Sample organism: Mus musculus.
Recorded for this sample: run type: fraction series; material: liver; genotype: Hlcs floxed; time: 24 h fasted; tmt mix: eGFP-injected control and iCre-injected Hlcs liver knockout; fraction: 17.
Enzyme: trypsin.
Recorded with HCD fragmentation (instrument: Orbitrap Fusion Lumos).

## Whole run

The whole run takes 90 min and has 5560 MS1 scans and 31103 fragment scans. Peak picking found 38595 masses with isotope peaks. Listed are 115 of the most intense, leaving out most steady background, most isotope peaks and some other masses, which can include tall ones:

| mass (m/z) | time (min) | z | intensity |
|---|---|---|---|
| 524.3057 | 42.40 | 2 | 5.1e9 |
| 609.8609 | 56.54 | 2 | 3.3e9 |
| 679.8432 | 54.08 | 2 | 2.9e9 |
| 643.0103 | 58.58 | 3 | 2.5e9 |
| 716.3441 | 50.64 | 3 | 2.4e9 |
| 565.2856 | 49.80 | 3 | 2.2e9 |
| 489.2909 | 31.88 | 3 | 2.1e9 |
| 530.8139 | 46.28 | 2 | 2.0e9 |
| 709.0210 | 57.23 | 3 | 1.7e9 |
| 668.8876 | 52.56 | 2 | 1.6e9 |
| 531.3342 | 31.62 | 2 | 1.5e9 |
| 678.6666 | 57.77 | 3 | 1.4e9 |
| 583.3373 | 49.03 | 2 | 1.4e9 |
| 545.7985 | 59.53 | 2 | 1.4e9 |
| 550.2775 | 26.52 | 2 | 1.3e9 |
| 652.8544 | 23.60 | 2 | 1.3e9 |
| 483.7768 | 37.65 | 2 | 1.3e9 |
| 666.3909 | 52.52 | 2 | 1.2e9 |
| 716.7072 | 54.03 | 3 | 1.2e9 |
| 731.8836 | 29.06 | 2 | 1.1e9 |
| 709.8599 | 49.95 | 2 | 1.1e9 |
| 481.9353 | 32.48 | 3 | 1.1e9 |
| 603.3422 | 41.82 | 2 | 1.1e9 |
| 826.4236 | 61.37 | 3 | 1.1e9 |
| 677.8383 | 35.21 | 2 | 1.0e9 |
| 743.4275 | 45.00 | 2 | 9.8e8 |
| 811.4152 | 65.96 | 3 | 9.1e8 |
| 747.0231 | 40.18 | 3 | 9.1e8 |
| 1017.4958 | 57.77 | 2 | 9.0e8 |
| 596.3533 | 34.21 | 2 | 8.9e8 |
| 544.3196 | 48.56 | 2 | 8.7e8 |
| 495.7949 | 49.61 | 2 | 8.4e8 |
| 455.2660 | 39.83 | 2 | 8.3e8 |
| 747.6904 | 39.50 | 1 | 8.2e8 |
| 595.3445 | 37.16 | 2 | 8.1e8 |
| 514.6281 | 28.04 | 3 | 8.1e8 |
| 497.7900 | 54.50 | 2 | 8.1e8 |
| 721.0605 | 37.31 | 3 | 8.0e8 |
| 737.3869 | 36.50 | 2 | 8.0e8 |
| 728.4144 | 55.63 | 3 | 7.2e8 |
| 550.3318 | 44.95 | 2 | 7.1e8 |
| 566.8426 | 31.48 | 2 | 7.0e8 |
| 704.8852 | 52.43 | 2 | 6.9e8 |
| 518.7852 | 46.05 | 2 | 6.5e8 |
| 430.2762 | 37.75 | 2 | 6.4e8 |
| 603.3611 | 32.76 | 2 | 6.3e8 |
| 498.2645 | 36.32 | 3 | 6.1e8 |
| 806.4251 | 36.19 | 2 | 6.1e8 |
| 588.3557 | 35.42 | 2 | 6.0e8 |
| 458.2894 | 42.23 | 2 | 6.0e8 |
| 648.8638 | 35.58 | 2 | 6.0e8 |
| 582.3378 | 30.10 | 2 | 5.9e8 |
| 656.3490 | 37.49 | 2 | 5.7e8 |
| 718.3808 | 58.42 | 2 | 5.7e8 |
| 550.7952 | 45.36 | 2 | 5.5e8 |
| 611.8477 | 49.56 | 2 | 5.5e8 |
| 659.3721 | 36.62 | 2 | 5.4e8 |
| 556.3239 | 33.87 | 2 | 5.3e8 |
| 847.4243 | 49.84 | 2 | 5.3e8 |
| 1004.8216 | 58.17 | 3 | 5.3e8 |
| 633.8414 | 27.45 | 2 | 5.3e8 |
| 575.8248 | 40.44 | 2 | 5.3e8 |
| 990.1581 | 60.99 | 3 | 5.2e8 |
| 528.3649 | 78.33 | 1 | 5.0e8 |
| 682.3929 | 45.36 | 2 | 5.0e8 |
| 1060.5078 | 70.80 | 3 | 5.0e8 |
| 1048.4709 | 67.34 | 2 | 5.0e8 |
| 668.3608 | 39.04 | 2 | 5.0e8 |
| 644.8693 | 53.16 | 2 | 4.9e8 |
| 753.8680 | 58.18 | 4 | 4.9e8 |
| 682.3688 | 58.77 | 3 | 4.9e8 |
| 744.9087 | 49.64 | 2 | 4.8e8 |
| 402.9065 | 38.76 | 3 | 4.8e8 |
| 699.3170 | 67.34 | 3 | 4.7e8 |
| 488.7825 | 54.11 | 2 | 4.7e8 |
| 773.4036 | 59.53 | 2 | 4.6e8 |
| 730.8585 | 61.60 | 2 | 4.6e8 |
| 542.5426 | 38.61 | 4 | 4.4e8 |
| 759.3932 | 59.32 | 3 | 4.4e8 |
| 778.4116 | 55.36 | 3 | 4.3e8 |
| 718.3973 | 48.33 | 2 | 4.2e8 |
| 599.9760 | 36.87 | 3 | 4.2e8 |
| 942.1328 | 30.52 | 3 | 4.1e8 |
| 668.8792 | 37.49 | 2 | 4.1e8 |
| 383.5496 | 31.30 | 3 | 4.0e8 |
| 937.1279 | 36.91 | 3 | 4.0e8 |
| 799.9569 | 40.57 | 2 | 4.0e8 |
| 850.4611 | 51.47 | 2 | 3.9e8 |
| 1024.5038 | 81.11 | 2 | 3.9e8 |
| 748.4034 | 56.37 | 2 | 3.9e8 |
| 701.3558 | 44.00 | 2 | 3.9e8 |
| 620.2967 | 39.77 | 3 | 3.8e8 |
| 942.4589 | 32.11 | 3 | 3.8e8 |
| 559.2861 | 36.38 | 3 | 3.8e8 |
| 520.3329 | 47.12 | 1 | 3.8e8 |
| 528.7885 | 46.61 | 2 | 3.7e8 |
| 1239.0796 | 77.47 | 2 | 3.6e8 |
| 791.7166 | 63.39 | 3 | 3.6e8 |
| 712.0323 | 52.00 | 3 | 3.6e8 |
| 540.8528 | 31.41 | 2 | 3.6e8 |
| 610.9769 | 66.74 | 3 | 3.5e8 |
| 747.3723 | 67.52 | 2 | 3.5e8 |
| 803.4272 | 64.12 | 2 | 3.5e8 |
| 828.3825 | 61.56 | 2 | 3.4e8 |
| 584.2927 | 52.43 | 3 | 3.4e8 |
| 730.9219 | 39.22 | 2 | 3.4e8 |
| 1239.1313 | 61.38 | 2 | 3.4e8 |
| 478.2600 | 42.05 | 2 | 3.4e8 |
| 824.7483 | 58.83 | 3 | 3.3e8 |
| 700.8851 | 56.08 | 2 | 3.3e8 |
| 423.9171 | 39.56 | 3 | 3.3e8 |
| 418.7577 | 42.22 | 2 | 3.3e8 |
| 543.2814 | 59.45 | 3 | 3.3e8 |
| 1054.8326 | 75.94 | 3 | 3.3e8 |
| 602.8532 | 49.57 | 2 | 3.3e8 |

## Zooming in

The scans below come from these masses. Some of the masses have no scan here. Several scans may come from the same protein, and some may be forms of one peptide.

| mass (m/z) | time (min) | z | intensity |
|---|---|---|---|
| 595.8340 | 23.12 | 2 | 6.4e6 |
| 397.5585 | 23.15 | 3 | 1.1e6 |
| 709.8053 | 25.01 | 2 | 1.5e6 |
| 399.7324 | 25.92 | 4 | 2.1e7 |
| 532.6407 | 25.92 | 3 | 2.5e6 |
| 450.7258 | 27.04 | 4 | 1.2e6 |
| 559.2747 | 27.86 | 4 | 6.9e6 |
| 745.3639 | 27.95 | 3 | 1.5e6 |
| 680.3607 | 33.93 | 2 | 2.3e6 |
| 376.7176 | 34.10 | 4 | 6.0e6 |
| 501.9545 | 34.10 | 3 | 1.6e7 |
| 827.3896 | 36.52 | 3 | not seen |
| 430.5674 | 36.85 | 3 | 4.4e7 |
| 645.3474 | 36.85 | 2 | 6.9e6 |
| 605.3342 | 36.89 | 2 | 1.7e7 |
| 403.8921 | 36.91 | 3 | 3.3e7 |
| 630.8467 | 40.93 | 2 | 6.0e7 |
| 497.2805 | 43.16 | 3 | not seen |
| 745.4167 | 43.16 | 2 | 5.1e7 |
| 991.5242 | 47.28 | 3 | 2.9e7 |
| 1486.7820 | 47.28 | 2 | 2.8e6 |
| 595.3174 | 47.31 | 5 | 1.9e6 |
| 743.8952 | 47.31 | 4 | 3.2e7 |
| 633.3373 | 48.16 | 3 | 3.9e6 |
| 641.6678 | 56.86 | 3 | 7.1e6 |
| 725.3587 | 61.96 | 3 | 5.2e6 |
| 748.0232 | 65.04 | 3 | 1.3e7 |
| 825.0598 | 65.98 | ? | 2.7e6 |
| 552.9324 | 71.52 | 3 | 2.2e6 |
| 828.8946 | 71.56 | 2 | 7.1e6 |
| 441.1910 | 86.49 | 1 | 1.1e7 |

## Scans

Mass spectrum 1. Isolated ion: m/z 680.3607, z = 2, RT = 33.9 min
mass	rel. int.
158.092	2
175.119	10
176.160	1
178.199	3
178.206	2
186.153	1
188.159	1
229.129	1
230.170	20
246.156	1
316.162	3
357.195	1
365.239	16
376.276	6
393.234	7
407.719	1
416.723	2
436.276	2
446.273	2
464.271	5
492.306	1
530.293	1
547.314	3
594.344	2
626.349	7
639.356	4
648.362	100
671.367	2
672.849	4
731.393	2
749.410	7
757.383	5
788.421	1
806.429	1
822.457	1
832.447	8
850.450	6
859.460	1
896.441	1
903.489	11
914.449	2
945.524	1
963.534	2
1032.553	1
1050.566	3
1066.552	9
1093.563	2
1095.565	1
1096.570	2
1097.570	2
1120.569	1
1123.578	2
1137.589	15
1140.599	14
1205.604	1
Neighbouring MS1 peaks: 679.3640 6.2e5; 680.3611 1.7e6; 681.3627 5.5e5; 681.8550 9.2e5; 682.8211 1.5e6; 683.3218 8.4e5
Peak identities: y1 +R 175.119, y2 +A 246.156, y4 +LS 446.273, y5 +T 547.314, y6 +T 648.362, y7 +T 749.410, y8 +M(ox) 896.441, b1 +(tmt)-Y 393.234, b2 +A 464.271, b6 914.449, y1-NH3 158.092, y2-NH3 229.129, y3-NH3 316.162, y5-NH3 530.293, y8-CH4SO 832.447, y9-CH4SO 903.489, b6-CH4SO 850.450, b7-CH4SO 963.534, b8-CH4SO 1050.566, a1 365.239, a2 436.276, intact tag 230.170
Best match: (tmt)-YAM(ox)TTTLSAR, 99%
Protein: MYG1 exonuclease (Myg1, Q9JK81)

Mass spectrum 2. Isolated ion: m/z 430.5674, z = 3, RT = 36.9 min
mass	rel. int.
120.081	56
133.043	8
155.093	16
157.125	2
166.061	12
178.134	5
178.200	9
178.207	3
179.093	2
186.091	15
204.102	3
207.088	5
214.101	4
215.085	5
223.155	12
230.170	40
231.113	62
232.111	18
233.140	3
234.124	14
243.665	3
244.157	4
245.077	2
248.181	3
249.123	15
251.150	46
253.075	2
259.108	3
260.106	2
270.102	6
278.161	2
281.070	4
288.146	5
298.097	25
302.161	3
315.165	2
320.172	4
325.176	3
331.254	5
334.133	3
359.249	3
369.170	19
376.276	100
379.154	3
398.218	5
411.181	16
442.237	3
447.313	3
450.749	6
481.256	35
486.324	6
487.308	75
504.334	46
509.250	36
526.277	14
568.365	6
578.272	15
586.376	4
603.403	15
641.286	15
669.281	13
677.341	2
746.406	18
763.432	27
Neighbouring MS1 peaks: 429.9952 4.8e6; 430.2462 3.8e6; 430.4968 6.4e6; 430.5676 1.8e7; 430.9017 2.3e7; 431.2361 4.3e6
Peak identities: y1 +K(tmt) 376.276, y2 +Q 504.334, y3 +V 603.403, y4 +C(cam) 763.432, y5^2 +H 450.749, y1-NH3 359.249, y2-H2O 486.324, y2-NH3 487.308, y2-NH3^2 244.157, y3-NH3 586.376, y4-NH3 746.406, y5-NH3^2 442.237, b2-H2O 259.108, b4-H2O 509.250, b5-H2O 669.281, a2 249.123, int LH-CO 223.155, int C(cam)V-CO 232.111, int LH 251.150, int C(cam)V 260.106, int HC(cam)-CO 270.102, int HC(cam) 298.097, int FLH 398.218, int LHC(cam) 411.181, immonium F 120.081, immonium C(cam) 133.043, intact tag 230.170
Best match: EFLHC(cam)VQK(tmt), 99%
Protein: Carnitine O-palmitoyltransferase 2, mitochondrial (Cpt2, P52825)

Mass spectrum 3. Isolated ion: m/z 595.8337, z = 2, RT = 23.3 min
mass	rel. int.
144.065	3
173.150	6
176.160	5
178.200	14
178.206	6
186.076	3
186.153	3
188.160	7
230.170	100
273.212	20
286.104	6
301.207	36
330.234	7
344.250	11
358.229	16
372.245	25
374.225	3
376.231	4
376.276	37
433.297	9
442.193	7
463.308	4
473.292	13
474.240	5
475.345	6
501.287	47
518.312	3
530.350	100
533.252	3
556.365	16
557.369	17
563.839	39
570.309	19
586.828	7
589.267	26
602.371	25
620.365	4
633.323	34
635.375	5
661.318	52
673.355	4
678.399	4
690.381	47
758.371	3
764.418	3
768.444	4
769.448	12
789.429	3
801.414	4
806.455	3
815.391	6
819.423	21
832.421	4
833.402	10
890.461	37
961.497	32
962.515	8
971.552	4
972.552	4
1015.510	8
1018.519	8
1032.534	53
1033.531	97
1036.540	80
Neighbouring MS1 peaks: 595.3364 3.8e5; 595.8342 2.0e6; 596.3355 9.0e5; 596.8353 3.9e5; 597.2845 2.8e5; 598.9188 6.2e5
Peak identities: y1 +K(tmt) 376.276, y2 +G 433.297, y3 +P 530.350, y4 +C(cam) 690.381, y5 +E 819.423, y6 +A 890.461, b1 +(tmt)-A 301.207, b2 +A 372.245, b3 +E 501.287, b4 +C(cam) 661.318, b5 +P 758.371, b6 +G 815.391, y4-NH3 673.355, y5-H2O 801.414, a1 273.212, a2 344.250, a3 473.292, a4 633.323, precursor-H2O^2 586.828, intact tag 230.170
Best match: (tmt)-AAEC(cam)PGK(tmt), 99%
Protein: SEC24 homolog D, COPII coat complex component (Sec24d, Q6NXL1)

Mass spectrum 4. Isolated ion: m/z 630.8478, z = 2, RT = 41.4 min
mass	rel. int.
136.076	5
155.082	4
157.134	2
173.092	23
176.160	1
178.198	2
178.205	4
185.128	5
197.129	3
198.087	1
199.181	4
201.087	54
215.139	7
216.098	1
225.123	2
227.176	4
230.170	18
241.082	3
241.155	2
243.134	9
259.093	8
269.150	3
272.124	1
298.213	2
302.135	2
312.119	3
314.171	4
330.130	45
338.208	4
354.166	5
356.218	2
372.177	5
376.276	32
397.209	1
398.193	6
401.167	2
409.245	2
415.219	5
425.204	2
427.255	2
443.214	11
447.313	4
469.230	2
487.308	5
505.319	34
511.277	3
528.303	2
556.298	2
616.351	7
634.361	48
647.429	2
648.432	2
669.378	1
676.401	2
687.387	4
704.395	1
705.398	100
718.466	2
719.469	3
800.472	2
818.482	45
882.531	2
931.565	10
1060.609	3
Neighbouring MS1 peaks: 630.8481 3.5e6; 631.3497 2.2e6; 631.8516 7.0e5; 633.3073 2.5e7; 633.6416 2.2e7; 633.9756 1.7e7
Peak identities: y1 +K(tmt) 376.276, y2 +E 505.319, y3 +E 634.361, y4 +A 705.398, y5 +L 818.482, y6 +L 931.565, y7 +E 1060.609, b2 +AE 201.087, b3 +E 330.130, b4 +L 443.214, b5 +L 556.298, y2-H2O 487.308, y3-H2O 616.351, y4-H2O 687.387, y5-H2O 800.472, b3-H2O 312.119, b4-H2O 425.204, a2 173.092, a3 302.135, a4 415.219, a5 528.303, int LA-CO 157.134, int LA 185.128, int LL-CO 199.181, int EL-CO 215.139, int EL-H2O 225.123, int LL 227.176, int EE-H2O 241.082, int EL 243.134, int EE 259.093, int LLA 298.213, int LAE 314.171, int ELL-H2O 338.208, int EEL-H2O 354.166, int ELL 356.218, int EEL 372.177, int ELLA 427.255, intact tag 230.170
Best match: AEELLAEEK(tmt), 99%
Protein: Dynamin-1-like protein (Dnm1l, Q8K1M6)

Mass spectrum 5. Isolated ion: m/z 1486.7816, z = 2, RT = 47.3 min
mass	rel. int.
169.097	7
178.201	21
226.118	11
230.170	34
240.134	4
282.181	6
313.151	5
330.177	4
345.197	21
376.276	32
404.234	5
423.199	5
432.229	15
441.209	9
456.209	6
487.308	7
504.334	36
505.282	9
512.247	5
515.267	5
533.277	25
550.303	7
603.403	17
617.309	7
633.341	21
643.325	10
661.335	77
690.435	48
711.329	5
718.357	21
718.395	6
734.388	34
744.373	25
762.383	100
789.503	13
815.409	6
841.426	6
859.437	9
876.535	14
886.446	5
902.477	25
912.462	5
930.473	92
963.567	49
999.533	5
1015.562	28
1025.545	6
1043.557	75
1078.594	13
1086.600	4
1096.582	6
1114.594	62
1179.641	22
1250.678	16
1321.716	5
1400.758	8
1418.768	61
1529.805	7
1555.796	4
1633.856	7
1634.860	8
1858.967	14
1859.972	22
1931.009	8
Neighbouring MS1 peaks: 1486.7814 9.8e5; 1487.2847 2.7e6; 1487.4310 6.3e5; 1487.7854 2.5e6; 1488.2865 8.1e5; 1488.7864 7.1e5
Peak identities: y1 +K(tmt) 376.276, y2 +Q 504.334, y3 +V 603.403, y4 +S 690.435, y5 +V 789.503, y6 +S 876.535, y7 +S 963.567, y8 +D 1078.594, y9 +T 1179.641, y10 +A 1250.678, y11 +A 1321.716, y12 +P 1418.768, y14 +SQ 1633.856, y16 +PQ 1858.967, b1 +(tmt)-D 345.197, b2 +S 432.229, b3 +T 533.277, b4 +Q 661.335, b5 +T 762.383, b6 +P 859.437, b7 +A 930.473, b8 +I 1043.557, b9 +A 1114.594, y2-NH3 487.308, y12-H2O 1400.758, y13-NH3 1529.805, b3-H2O 515.267, b4-H2O 643.325, b5-H2O 744.373, b6-H2O 841.426, b7-H2O 912.462, b8-H2O 1025.545, b9-H2O 1096.582, a2 404.234, a3 505.282, a4 633.341, a5 734.388, a7 902.477, a8 1015.562, a9 1086.600, int PA 169.097, int PQ 226.118, int PAA 240.134, int PAI 282.181, int PQS 313.151, int PQSQ 441.209, int PAATD 456.209, intact tag 230.170, y14 13C 1634.860, y16 13C 1859.972
Best match: (tmt)-DSTQTPAIAPQSQPAATDSSVSVQK(tmt), 99%
Protein: Carnitine O-palmitoyltransferase 2, mitochondrial (Cpt2, P52825)

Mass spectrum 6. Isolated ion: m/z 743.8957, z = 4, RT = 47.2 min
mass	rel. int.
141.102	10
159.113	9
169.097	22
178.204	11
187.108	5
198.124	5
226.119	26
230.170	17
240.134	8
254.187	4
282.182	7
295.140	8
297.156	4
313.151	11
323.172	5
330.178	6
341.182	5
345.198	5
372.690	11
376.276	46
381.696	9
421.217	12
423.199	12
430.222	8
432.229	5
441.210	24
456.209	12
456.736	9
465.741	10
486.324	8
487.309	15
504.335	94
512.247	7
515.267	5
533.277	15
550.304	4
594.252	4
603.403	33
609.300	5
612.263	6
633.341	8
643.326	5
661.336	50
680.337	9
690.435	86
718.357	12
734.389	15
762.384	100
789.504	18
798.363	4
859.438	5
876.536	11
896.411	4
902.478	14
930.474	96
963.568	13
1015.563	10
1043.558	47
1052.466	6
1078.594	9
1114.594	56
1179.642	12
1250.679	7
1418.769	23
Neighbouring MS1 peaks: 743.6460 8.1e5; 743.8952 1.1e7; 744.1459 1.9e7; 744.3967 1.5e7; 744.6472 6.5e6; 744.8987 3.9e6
The same neutral mass as scan 5, in a different charge state and at about the same time. The peaks in common include that scan's y4, y5, y6, y7, y8, y9, y10 and y12.
Peak identities: y1 +K(tmt) 376.276, y2 +Q 504.335, y3 +V 603.403, y4 +S 690.435, y5 +V 789.504, y6 +S 876.536, y7 +S 963.568, y8 +D 1078.594, y9 +T 1179.642, y10 +A 1250.679, y12 +PA 1418.769, b1 +(tmt)-D 345.198, b2 +S 432.229, b3 +T 533.277, b4 +Q 661.336, b5 +T 762.384, b6 +P 859.438, b7 +A 930.474, b8 +I 1043.558, b9 +A 1114.594, y2-H2O 486.324, y2-NH3 487.309, b3-H2O 515.267, b4-H2O 643.326, a4 633.341, a5 734.389, a7 902.478, a8 1015.563, int PA-CO 141.102, int SV-CO 159.113, int PA 169.097, int SV 187.108, int PQ-CO 198.124, int PQ 226.119, int PAA 240.134, int PAI 282.182, int PQS-H2O 295.140, int APQ 297.156, int PQS 313.151, int PAAT 341.182, int PQSQ 441.210, int PAATD 456.209, int PQSQPA 609.300, intact tag 230.170
Best match: (tmt)-DSTQTPAIAPQSQPAATDSSVSVQK(tmt), 99%
Protein: Carnitine O-palmitoyltransferase 2, mitochondrial (Cpt2, P52825)

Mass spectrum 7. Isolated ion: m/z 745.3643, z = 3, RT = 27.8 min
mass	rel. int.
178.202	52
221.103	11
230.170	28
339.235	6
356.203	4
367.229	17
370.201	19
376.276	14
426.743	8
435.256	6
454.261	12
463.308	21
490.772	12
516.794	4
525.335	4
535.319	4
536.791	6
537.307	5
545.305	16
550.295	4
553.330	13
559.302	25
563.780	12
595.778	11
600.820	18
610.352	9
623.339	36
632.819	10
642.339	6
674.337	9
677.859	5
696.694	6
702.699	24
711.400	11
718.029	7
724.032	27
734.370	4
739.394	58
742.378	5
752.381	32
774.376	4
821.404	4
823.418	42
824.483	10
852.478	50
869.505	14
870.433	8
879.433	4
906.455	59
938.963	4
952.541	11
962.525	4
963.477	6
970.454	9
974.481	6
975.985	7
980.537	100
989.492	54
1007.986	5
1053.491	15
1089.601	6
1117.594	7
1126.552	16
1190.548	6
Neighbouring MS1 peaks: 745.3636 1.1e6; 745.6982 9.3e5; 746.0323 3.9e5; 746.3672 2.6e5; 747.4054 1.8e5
Peak identities: y1 +K(tmt) 376.276, y2 +S 463.308, y3 +C(cam) 623.339, y4 +E 752.381, y5 +A 823.418, y6 +M(ox) 970.454, b1 +(tmt)-H 367.229, b2 +S 454.261, b3 +V 553.330, b4 +G 610.352, b5 +E 739.394, b5^2 370.201, b6 +L 852.478, b6^2 426.743, b7 +Q 980.537, b7^2 490.772, b8 +H 1117.594, b8^2 559.302, b9^2 +M(ox) 632.819, y4-H2O 734.370, y6-CH4SO 906.455, y7-CH4SO 1053.491, y8-CH4SO 1190.548, b3-H2O 535.319, b7-H2O 962.525, b8-H2O^2 550.295, a1 339.235, a3 525.335, a5 711.400, a6 824.483, a7 952.541, a8 1089.601, precursor-CH4SO^3 724.032, intact tag 230.170
Best match: (tmt)-HSVGELQHM(ox)M(ox)AEC(cam)SK(tmt), 99%
Protein: Carnitine O-palmitoyltransferase 2, mitochondrial (Cpt2, P52825)

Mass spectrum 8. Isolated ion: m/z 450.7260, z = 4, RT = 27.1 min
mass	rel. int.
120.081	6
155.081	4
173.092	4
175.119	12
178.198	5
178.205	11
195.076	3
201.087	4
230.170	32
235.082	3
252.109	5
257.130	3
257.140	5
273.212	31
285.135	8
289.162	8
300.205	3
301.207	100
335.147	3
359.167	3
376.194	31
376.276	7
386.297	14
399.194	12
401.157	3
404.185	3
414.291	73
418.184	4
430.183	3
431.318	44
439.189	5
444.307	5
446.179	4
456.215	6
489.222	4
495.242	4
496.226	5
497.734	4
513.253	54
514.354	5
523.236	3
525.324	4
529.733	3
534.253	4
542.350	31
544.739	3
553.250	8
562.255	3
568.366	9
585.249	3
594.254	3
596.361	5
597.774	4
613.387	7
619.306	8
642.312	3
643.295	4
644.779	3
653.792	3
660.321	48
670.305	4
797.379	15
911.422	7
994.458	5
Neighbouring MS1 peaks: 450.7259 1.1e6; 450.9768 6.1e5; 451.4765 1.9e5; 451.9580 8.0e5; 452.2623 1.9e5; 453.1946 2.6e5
Peak identities: y1 +R 175.119, y2 +N 289.162, y3 +S 376.194, y4 +H 513.253, y4^2 257.130, y5 +F 660.321, y6 +H 797.379, y6^2 399.194, y7 +N 911.422, y7^2 456.215, y8^2 +M(ox) 529.733, y9^2 +E 594.254, b1 +(tmt)-A 301.207, b2 +L 414.291, b3 +Q 542.350, b4 +A 613.387, y3-NH3 359.167, y4-H2O 495.242, y4-NH3 496.226, y5-H2O 642.312, y5-NH3 643.295, y8-CH4SO 994.458, y8-CH4SO^2 497.734, y9-CH4SO^2 562.255, y9-H2O^2 585.249, b3-NH3 525.324, b4-NH3 596.361, a1 273.212, a2 386.297, a3 514.354, int AE-CO 173.092, int AE 201.087, int NH 252.109, int HF-CO 257.140, int HF 285.135, immonium F 120.081, intact tag 230.170
Best match: (tmt)-ALQAEM(ox)NHFHSNR, 99%
Protein: Sorting nexin-9 (Snx9, Q91VH2)

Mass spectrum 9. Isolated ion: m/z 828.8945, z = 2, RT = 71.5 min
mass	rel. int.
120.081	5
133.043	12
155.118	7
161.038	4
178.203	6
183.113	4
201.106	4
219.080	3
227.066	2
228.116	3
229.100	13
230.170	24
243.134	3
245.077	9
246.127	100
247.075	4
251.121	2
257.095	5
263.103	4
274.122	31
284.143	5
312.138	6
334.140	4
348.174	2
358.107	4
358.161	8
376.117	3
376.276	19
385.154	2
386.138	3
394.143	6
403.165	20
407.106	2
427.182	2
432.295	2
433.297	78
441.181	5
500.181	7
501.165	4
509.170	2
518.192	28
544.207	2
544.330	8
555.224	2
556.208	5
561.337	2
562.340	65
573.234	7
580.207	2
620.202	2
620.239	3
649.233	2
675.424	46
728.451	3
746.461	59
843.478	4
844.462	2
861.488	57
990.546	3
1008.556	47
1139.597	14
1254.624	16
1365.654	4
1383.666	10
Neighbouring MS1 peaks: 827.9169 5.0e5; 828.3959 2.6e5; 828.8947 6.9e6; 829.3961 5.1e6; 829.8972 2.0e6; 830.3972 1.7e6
Peak identities: y1 +K(tmt) 376.276, y2 +G 433.297, y3 +E 562.340, y4 +L 675.424, y5 +A 746.461, y6 +D 861.488, y7 +F 1008.556, y8 +M 1139.597, y9 +D 1254.624, y10 +E 1383.666, b2 +C(cam)L 274.122, b3 +E 403.165, b4 +D 518.192, b5 +M 649.233, y3-H2O 544.330, y5-H2O 728.451, y6-H2O 843.478, y6-NH3 844.462, y7-H2O 990.546, y10-H2O 1365.654, b3-H2O 385.154, b4-H2O 500.181, a1 133.043, a2 246.127, int DM-CO 219.080, int ED-H2O 227.066, int LE 243.134, int ED 245.077, int DM 247.075, int FD 263.103, int FDA 334.140, int EDM-H2O 358.107, int LED 358.161, int EDM 376.117, int DMF 394.143, int DMFD 509.170, immonium F 120.081, intact tag 230.170
Best match: C(cam)LEDMFDALEGK(tmt), 99%
Protein: Carnitine O-palmitoyltransferase 2, mitochondrial (Cpt2, P52825)

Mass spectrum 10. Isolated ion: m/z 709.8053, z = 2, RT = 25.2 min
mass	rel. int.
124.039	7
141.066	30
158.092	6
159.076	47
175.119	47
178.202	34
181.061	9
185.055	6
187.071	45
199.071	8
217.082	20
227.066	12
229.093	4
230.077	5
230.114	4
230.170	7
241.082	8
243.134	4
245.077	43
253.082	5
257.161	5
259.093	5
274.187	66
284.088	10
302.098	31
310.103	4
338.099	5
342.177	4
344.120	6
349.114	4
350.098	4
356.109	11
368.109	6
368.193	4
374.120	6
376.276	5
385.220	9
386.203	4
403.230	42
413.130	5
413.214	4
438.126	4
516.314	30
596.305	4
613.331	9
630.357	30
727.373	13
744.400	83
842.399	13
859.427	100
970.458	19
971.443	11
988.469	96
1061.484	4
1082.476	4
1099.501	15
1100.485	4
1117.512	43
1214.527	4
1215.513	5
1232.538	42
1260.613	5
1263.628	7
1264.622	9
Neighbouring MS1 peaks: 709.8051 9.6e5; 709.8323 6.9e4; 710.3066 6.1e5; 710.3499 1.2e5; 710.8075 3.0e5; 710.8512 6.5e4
Peak identities: -
Best match: not identified

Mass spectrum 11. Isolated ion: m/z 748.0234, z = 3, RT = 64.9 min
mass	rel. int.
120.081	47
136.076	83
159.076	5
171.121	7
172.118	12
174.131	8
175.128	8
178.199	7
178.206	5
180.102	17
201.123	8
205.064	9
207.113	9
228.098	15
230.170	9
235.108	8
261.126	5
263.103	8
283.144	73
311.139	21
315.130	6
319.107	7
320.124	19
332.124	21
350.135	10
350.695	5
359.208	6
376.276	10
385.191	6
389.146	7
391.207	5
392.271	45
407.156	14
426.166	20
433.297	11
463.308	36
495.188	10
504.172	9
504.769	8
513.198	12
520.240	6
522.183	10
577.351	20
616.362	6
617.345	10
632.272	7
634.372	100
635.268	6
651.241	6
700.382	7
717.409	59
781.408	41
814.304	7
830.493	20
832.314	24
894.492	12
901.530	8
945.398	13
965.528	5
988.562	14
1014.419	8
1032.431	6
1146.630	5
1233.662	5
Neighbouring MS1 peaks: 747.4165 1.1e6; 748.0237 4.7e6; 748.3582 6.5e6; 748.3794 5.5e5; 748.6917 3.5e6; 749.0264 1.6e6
Peak identities: -
Best match: no peptide assigned

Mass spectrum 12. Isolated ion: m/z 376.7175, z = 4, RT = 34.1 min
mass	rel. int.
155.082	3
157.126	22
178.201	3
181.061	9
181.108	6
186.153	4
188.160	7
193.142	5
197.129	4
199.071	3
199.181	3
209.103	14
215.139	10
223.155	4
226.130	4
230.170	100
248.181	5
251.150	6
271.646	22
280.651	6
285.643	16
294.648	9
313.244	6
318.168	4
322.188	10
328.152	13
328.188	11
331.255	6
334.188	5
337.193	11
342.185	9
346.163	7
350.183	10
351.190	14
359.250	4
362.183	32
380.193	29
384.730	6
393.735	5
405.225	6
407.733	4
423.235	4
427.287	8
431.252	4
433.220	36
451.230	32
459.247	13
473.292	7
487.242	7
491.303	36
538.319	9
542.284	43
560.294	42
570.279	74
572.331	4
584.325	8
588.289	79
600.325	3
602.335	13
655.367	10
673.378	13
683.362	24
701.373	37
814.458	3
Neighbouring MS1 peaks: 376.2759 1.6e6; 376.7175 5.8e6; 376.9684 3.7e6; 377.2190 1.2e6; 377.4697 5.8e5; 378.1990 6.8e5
Peak identities: y2 +DK(tmt) 491.303, b3 +ELH 380.193, b4 +A 451.230, b5 +H 588.289, b5^2 294.648, b6 +L 701.373, b6^2 351.190, b7 +L 814.458, b7^2 407.733, y1-NH3 359.250, y2-H2O 473.292, y3-NH3 602.335, y4-NH3 673.378, y4-NH3^2 337.193, y5-NH3^2 393.735, b3-H2O 362.183, b4-H2O 433.220, b5-H2O 570.279, b5-H2O^2 285.643, b6-H2O 683.362, b6-H2O^2 342.185, a2 215.139, a4 423.235, a5 560.294, int HA-CO 181.108, int HA 209.103, int LH-CO 223.155, int LH 251.150, int LHA 322.188, int HAH 346.163, int LHAH 459.247, intact tag 230.170
Best match: ELHAHLLAQDK(tmt), 99%
Protein: Carnitine O-palmitoyltransferase 2, mitochondrial (Cpt2, P52825)

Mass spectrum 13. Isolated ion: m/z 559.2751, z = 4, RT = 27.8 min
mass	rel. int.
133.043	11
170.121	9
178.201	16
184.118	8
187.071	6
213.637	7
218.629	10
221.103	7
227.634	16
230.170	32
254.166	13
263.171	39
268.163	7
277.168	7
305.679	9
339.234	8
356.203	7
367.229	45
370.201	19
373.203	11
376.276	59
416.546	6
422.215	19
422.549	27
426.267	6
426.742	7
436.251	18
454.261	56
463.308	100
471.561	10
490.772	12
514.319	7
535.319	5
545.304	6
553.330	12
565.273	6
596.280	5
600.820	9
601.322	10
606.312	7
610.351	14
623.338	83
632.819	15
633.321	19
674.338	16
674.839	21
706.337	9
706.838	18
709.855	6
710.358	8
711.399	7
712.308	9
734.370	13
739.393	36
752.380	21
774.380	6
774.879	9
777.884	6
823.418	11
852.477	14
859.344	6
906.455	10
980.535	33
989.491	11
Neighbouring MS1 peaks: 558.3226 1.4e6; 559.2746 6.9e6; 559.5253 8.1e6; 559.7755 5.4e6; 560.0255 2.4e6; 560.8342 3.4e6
The same neutral mass as scan 7, in a different charge state and at about the same time. The peaks in common include scan 7's b7, b7^2, b9^2, y1, y2, y3, y4 and y5.
Peak identities: y1 +K(tmt) 376.276, y2 +S 463.308, y3 +C(cam) 623.338, y4 +E 752.380, y5 +A 823.418, b1 +(tmt)-H 367.229, b1^2 184.118, b2 +S 454.261, b2^2 227.634, b3 +V 553.330, b3^2 277.168, b4 +G 610.351, b4^2 305.679, b5 +E 739.393, b5^2 370.201, b6 +L 852.477, b6^2 426.742, b7 +Q 980.535, b7^2 490.772, b8^3 +H 373.203, b9^2 +M(ox) 632.819, b9^3 422.215, b10^2 +M(ox) 706.337, y3-NH3 606.312, y4-H2O 734.370, y6-CH4SO 906.455, b2-H2O 436.251, b2-H2O^2 218.629, b3-H2O 535.319, b3-H2O^2 268.163, a1 339.234, a2 426.267, a5 711.399, int GE 187.071, immonium C(cam) 133.043, intact tag 230.170, b9^3 13C 422.549, b9^2 13C 633.321
Best match: (tmt)-HSVGELQHM(ox)M(ox)AEC(cam)SK(tmt), 99%
Protein: Carnitine O-palmitoyltransferase 2, mitochondrial (Cpt2, P52825)

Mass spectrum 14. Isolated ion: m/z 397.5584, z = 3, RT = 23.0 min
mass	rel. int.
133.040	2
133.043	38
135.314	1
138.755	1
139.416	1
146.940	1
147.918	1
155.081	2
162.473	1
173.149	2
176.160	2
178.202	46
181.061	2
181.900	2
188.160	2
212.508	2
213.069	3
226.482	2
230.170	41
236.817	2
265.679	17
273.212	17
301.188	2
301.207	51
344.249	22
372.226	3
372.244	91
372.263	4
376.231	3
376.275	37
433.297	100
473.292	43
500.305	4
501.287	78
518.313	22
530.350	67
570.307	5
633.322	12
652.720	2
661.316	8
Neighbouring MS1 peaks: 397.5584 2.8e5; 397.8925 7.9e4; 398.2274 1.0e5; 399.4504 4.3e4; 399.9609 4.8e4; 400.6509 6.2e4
The same neutral mass as scan 3, in a different charge state and at about the same time. Shared peaks include scan 3's b1, b2, b3, b4, y1, y2 and y3.
Peak identities: y1 +K(tmt) 376.275, y2 +G 433.297, y3 +P 530.350, y3^2 265.679, b1 +(tmt)-A 301.207, b2 +A 372.244, b3 +E 501.287, b4 +C(cam) 661.316, a1 273.212, a2 344.249, a3 473.292, a4 633.322, int PG 155.081, immonium C(cam) 133.043, intact tag 230.170
Best match: (tmt)-AAEC(cam)PGK(tmt), 99%
Protein: SEC24 homolog D, COPII coat complex component (Sec24d, Q6NXL1)

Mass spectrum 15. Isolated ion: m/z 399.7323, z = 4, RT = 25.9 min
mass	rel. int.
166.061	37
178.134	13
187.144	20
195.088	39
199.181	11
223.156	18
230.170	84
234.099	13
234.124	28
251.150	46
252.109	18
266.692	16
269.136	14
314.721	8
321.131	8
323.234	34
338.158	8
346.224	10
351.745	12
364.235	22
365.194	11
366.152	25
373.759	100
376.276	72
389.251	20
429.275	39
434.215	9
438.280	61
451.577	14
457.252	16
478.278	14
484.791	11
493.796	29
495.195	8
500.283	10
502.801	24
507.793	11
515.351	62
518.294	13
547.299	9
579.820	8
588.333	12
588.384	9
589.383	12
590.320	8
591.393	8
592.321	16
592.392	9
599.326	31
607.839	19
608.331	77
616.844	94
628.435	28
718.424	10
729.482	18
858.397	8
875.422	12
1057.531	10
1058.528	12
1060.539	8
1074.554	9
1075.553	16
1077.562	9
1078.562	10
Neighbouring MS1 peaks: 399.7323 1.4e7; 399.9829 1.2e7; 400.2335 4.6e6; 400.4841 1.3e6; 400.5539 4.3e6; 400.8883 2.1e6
Peak identities: y1 +K(tmt) 376.276, y2^2 +R 266.692, y3^2 +L 323.234, y4^2 +T 373.759, y5^2 +E 438.280, y6^2 +E 502.801, y8^2 +GN 588.333, y9^2 +G 616.844, y10^3 +H 457.252, b3 +LIH 364.235, b5 +GG 478.278, b6 +N 592.321, y2-NH3 515.351, y3-NH3 628.435, y3-NH3^2 314.721, y4-NH3 729.482, y5-H2O^2 429.275, y6-H2O^2 493.796, y8-NH3^2 579.820, y9-H2O^2 607.839, y9-NH3^2 608.331, b3-H2O 346.224, a2 199.181, int HG 195.088, int IH-CO 223.156, int IH 251.150, int HGG 252.109, int IHGG 365.194, int HGGN 366.152, int ETLR 500.283, intact tag 230.170
Best match: LIHGGNEETLRK(tmt), 99%
Protein: Carnitine O-palmitoyltransferase 2, mitochondrial (Cpt2, P52825)

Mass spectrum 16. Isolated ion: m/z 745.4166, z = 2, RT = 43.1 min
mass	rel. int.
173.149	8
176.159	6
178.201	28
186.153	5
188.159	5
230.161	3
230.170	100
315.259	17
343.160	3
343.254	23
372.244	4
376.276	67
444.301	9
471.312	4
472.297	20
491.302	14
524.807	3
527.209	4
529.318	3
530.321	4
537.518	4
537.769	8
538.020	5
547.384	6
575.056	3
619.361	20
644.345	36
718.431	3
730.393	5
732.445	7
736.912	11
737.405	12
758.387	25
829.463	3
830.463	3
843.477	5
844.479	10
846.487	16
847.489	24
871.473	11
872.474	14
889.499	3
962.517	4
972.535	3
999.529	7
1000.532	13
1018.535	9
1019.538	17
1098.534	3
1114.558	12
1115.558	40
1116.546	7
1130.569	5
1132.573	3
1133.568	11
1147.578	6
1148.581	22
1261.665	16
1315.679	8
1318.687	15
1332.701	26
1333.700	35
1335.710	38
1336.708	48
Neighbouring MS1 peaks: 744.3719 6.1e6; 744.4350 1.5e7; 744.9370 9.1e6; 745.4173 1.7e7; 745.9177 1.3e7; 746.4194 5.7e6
Peak identities: y1 +K(tmt) 376.276, y2 +D 491.302, y3 +Q 619.361, y4 +I 732.445, y5 +N 846.487, y7 +GD 1018.535, y8 +E 1147.578, b1 +(tmt)-L 343.254, b2 +E 472.297, b3 +G 529.318, b4 +D 644.345, b5 +N 758.387, b6 +I 871.473, b7 +Q 999.529, b8 +D 1114.558, y5-NH3 829.463, y7-H2O 1000.532, a1 315.259, a2 444.301, a5 730.393, a6 843.477, int DNI 343.160, intact tag 230.170
Best match: (tmt)-LEGDNIQDK(tmt), 99%
Protein: Staphylococcal nuclease domain-containing protein 1 (Snd1, Q78PY7)

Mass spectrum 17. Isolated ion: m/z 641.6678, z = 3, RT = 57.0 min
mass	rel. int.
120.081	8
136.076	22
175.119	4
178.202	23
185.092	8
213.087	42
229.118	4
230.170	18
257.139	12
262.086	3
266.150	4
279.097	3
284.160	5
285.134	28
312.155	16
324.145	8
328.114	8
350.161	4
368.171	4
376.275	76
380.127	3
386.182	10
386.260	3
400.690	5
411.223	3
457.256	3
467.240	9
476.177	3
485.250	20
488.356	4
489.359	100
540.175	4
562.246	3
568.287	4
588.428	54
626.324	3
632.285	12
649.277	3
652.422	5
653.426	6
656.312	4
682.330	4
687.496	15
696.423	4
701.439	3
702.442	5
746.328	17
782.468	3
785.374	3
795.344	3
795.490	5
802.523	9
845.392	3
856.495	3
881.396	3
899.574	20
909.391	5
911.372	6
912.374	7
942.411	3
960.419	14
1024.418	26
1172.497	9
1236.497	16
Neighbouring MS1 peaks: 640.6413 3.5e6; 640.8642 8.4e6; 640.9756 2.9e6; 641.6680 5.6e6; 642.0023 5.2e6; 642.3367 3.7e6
Peak identities: y1 +K(tmt) 376.275, y2 +L 489.359, y3 +V 588.428, y4 +V 687.496, y5 +D 802.523, y6 +P 899.574, b2 +HF 285.134, b3 +T 386.182, b4 +V 485.250, b5 +M(ox) 632.285, b6 +N 746.328, b7 +Y 909.391, b8 +D 1024.418, b10 +PD 1236.497, b3-H2O 368.171, b4-H2O 467.240, b5-CH4SO 568.287, b6-CH4SO 682.330, b7-CH4SO 845.392, b8-CH4SO 960.419, b10-CH4SO 1172.497, a2 257.139, a4 457.256, a7 881.396, int DP-CO 185.092, int DP 213.087, int M(ox)N 262.086, int YD 279.097, int PDV 312.155, int DPD 328.114, int PDVV 411.223, int M(ox)NYD 540.175, immonium F 120.081, immonium Y 136.076, intact tag 230.170
Best match: HFTVM(ox)NYDPDVVLK(tmt), 99%
Protein: Tubulin--tyrosine ligase-like protein 12 (Ttll12, Q3UDE2)

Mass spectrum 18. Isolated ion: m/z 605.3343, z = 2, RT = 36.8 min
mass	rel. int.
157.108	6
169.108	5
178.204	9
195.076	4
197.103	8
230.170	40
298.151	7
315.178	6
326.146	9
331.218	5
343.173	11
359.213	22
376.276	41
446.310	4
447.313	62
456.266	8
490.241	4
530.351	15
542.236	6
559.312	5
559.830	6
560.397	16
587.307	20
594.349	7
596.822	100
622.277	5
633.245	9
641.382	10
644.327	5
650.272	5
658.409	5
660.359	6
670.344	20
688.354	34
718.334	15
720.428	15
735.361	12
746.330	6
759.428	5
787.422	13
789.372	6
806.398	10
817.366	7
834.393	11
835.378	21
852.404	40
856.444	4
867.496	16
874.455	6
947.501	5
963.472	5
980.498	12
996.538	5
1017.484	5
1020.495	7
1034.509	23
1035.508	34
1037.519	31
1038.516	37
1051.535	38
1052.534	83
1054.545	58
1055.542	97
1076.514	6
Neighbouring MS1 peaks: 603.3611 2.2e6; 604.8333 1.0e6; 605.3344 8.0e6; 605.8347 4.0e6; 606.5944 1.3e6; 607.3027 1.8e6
Peak identities: y1 +K(tmt) 376.276, y2 +A 447.313, y3 +I 560.397, y4 +C(cam) 720.428, y5 +F 867.496, y6 +E 996.538, b3 +RGE 343.173, b4 +F 490.241, b5 +C(cam) 650.272, b7 +IA 834.393, b2-NH3 197.103, b3-NH3 326.146, b5-NH3 633.245, b6-NH3 746.330, b7-NH3 817.366, a3 315.178, a5 622.277, a7 806.398, precursor-NH3^2 596.822, intact tag 230.170
Best match: RGEFC(cam)IAK(tmt), 99%
Protein: Staphylococcal nuclease domain-containing protein 1 (Snd1, Q78PY7)

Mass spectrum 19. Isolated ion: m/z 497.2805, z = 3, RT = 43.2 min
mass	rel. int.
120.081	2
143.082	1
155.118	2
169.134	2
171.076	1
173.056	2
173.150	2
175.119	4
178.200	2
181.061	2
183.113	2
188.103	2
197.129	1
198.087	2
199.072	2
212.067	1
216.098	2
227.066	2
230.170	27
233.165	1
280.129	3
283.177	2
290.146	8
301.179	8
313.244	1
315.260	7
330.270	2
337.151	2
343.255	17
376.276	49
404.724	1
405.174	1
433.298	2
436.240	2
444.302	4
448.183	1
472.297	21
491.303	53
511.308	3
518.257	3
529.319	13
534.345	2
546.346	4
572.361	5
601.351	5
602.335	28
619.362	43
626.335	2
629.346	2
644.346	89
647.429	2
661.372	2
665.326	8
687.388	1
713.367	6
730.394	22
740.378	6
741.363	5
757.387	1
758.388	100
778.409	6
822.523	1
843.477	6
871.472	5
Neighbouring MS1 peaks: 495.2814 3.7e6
The same neutral mass as scan 16, in a different charge state and at about the same time. The peaks in common include scan 16's b2, b3, b4, b5, b6, y1, y2 and y3.
Peak identities: y1 +K(tmt) 376.276, y2 +D 491.303, y3 +Q 619.362, b1 +(tmt)-L 343.255, b2 +E 472.297, b3 +G 529.319, b4 +D 644.346, b5 +N 758.388, b6 +I 871.472, y3-H2O 601.351, y3-NH3 602.335, y3-H2O^2 301.179, b3-H2O 511.308, b4-H2O 626.335, b5-H2O 740.378, b5-NH3 741.363, a1 315.260, a2 444.302, a5 730.394, a6 843.477, int GD 173.056, intact tag 230.170
Best match: (tmt)-LEGDNIQDK(tmt), 99%
Protein: Staphylococcal nuclease domain-containing protein 1 (Snd1, Q78PY7)

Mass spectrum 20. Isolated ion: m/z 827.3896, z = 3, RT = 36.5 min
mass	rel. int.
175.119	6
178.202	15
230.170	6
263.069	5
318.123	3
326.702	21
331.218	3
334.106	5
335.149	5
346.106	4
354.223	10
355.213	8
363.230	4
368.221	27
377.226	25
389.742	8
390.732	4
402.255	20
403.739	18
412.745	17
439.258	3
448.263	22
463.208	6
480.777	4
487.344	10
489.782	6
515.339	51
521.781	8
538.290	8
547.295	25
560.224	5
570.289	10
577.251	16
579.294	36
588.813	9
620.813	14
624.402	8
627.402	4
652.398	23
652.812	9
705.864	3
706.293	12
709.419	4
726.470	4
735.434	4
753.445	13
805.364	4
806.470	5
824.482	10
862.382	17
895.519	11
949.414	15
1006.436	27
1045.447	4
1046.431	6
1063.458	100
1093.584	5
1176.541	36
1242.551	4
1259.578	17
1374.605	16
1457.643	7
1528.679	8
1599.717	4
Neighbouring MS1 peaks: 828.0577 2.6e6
Peak identities: y1 +R 175.119, y2 +C(cam) 335.149, y3 +Q 463.208, y4 +N 577.251, y5 +E 706.293, y6 +V 805.364, y7 +G 862.382, y8 +S 949.414, y9 +G 1006.436, y10 +G 1063.458, y11 +L 1176.541, b1 +(tmt)-T 331.218, b2 +A 402.255, b3 +I 515.339, b4 +H 652.398, b4^2 326.702, b5 +T 753.445, b5^2 377.226, b6 +A 824.482, b6^2 412.745, b7 +A 895.519, b7^2 448.263, b8^2 +M(ox) 521.781, b9^2 +D 579.294, b10^2 +M(ox) 652.812, y2-NH3 318.123, y4-NH3 560.224, y10-H2O 1045.447, y10-NH3 1046.431, y12-CH4SO 1259.578, y13-CH4SO 1374.605, b5-H2O 735.434, b5-H2O^2 368.221, b6-H2O 806.470, b6-H2O^2 403.739, b7-H2O^2 439.258, b9-CH4SO 1093.584, b9-H2O^2 570.289, a3 487.344, a4 624.402, int M(ox)D 263.069, int AM(ox)D 334.106, intact tag 230.170
Best match: (tmt)-TAIHTAAM(ox)DM(ox)LGGSGVENQC(cam)R, 99%
Protein: Hydroxysteroid dehydrogenase-like protein 2 (Hsdl2, Q2TPA8)

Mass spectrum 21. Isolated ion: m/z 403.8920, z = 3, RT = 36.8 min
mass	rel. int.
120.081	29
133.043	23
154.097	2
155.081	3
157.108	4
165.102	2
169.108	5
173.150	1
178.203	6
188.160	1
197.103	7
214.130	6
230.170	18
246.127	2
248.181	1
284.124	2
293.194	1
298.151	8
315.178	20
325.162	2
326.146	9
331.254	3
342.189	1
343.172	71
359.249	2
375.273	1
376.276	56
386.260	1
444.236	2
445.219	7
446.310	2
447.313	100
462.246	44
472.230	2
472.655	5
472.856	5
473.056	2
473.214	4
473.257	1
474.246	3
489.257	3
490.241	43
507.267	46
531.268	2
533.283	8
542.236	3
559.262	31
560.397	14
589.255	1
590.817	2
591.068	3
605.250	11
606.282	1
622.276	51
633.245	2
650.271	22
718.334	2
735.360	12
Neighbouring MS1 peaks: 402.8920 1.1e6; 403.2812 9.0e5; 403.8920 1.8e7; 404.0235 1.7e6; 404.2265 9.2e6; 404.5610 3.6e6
Same neutral mass as scan 18, at another charge and at about the same time. The peaks in common include scan 18's b3, b4, b5, y1, y2 and y3.
Peak identities: y1 +K(tmt) 376.276, y2 +A 447.313, y3 +I 560.397, b2 +RG 214.130, b3 +E 343.172, b4 +F 490.241, b5 +C(cam) 650.271, y1-NH3 359.249, b2-NH3 197.103, b3-H2O 325.162, b3-NH3 326.146, b4-H2O 472.230, b4-NH3 473.214, b5-NH3 633.245, a3 315.178, a4 462.246, a5 622.276, immonium F 120.081, immonium C(cam) 133.043, intact tag 230.170
Best match: RGEFC(cam)IAK(tmt), 99%
Protein: Staphylococcal nuclease domain-containing protein 1 (Snd1, Q78PY7)

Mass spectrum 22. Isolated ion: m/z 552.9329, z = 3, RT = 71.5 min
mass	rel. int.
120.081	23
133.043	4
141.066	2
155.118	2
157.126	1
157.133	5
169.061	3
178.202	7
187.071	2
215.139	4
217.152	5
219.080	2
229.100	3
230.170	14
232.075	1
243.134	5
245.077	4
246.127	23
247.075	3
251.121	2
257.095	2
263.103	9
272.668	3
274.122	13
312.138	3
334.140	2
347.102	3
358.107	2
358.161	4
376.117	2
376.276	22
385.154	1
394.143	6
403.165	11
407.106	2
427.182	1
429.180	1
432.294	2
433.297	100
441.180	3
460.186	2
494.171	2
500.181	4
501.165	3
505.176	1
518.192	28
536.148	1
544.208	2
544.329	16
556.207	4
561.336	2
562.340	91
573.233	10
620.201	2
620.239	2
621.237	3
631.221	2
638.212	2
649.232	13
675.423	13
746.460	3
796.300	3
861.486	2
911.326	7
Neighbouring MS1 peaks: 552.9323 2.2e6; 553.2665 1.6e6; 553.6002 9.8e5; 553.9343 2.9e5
The same neutral mass as scan 9, at another charge and at about the same time. Shared peaks include scan 9's b4, b5, y1, y2, y3, y4, y5 and y6.
Peak identities: y1 +K(tmt) 376.276, y2 +G 433.297, y2^2 217.152, y3 +E 562.340, y4 +L 675.423, y5 +A 746.460, y6 +D 861.486, b2 +C(cam)L 274.122, b3 +E 403.165, b4 +D 518.192, b5 +M 649.232, b6 +F 796.300, b7 +D 911.326, y3-H2O 544.329, y3-H2O^2 272.668, b3-H2O 385.154, b4-H2O 500.181, b5-H2O 631.221, a1 133.043, a2 246.127, a5 621.237, int DA 187.071, int LE-CO 215.139, int DM-CO 219.080, int LE 243.134, int ED 245.077, int DM 247.075, int FD 263.103, int FDA 334.140, int EDM-H2O 358.107, int LED 358.161, int EDM 376.117, int DMF 394.143, immonium F 120.081, intact tag 230.170
Best match: C(cam)LEDMFDALEGK(tmt), 99%
Protein: Carnitine O-palmitoyltransferase 2, mitochondrial (Cpt2, P52825)

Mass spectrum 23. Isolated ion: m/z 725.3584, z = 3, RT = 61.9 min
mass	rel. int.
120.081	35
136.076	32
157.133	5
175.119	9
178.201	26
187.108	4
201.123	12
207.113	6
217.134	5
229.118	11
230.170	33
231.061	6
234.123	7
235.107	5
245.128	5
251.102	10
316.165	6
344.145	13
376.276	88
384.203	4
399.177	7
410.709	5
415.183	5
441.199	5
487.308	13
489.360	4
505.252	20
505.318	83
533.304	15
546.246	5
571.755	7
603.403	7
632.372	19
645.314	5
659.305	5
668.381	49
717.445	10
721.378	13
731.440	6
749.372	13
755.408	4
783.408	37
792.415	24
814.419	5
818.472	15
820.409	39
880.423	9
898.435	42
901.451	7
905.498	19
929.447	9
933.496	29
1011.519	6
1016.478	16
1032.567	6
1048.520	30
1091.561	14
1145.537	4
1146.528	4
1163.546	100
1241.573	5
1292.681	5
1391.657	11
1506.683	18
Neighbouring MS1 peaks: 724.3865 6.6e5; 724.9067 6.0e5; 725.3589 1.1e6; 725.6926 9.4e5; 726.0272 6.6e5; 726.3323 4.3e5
Peak identities: y1 +K(tmt) 376.276, y2 +E 505.318, y3 +Y 668.381, y4 +D 783.408, y5 +D 898.435, y6 +L 1011.519, y8 +DD 1241.573, b2 +FS 235.107, b4 +NR 505.252, b6 +PF 749.372, b7 +A 820.409, b7^2 410.709, b8 +L 933.496, b9 +D 1048.520, b10 +D 1163.546, b12 +LD 1391.657, b13 +D 1506.683, y2-H2O 487.308, y5-H2O 880.423, b10-H2O 1145.537, b10-NH3 1146.528, a2 207.113, a6 721.378, a7 792.415, a8 905.498, int LD-CO 201.123, int PF-CO 217.134, int LD 229.118, int DD 231.061, int PF 245.128, int PFA 316.165, int LDD 344.145, int ALDD 415.183, int PFALDD 659.305, immonium F 120.081, immonium Y 136.076, intact tag 230.170
Best match: FSNRPFALDDLDDYEK(tmt), 99%
Protein: Tubulin--tyrosine ligase-like protein 12 (Ttll12, Q3UDE2)

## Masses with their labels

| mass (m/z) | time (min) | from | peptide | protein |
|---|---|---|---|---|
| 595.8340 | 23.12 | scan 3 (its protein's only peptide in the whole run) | (tmt)-AAEC(cam)PGK(tmt) | Sec24d (rests on one peptide) |
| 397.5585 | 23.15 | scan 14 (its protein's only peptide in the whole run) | (tmt)-AAEC(cam)PGK(tmt) | Sec24d (rests on one peptide) |
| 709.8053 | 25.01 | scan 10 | not assigned | - |
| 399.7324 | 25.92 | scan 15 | LIHGGNEETLRK(tmt) | Cpt2 |
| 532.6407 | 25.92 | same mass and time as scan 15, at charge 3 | LIHGGNEETLRK(tmt) | Cpt2 |
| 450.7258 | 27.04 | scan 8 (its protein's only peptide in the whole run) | (tmt)-ALQAEM(ox)NHFHSNR | Snx9 (rests on one peptide) |
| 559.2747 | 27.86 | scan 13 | (tmt)-HSVGELQHM(ox)M(ox)AEC(cam)SK(tmt) | Cpt2 |
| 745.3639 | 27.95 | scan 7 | (tmt)-HSVGELQHM(ox)M(ox)AEC(cam)SK(tmt) | Cpt2 |
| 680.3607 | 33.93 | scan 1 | (tmt)-YAM(ox)TTTLSAR | Myg1 |
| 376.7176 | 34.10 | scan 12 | ELHAHLLAQDK(tmt) | Cpt2 |
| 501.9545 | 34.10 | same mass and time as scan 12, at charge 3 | ELHAHLLAQDK(tmt) | Cpt2 |
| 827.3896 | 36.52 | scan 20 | (tmt)-TAIHTAAM(ox)DM(ox)LGGSGVENQC(cam)R | Hsdl2 |
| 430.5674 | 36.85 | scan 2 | EFLHC(cam)VQK(tmt) | Cpt2 |
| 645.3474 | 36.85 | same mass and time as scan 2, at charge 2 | EFLHC(cam)VQK(tmt) | Cpt2 |
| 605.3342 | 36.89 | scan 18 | RGEFC(cam)IAK(tmt) | Snd1 |
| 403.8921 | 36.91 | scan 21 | RGEFC(cam)IAK(tmt) | Snd1 |
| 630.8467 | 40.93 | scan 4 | AEELLAEEK(tmt) | Dnm1l |
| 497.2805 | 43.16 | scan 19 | (tmt)-LEGDNIQDK(tmt) | Snd1 |
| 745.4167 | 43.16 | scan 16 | (tmt)-LEGDNIQDK(tmt) | Snd1 |
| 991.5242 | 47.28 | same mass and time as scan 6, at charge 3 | (tmt)-DSTQTPAIAPQSQPAATDSSVSVQK(tmt) | Cpt2 |
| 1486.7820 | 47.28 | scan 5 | (tmt)-DSTQTPAIAPQSQPAATDSSVSVQK(tmt) | Cpt2 |
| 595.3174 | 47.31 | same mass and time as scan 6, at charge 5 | (tmt)-DSTQTPAIAPQSQPAATDSSVSVQK(tmt) | Cpt2 |
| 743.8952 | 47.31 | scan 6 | (tmt)-DSTQTPAIAPQSQPAATDSSVSVQK(tmt) | Cpt2 |
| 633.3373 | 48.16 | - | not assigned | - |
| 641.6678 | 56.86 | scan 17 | HFTVM(ox)NYDPDVVLK(tmt) | Ttll12 |
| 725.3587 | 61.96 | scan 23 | FSNRPFALDDLDDYEK(tmt) | Ttll12 |
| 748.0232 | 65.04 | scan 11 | not assigned | - |
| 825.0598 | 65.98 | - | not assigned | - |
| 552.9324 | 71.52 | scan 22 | C(cam)LEDMFDALEGK(tmt) | Cpt2 |
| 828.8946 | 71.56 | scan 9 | C(cam)LEDMFDALEGK(tmt) | Cpt2 |
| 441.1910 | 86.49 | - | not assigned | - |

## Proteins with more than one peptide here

- Scans 2, 5, 6, 7, 9, 12, 13, 15 and 22: 6 peptides of Carnitine O-palmitoyltransferase 2, mitochondrial (Cpt2, P52825). These scans cover residues 94-104, 306-317, 390-414, 523-537 and 635-654 of its 658 residues.
- Scans 16, 18, 19 and 21: 2 peptides of Staphylococcal nuclease domain-containing protein 1 (Snd1, Q78PY7). These scans cover residues 378-386 and 732-739 of its 910 residues.
- Scans 17 and 23: 2 peptides of Tubulin--tyrosine ligase-like protein 12 (Ttll12, Q3UDE2). These scans cover residues 490-519 of its 639 residues.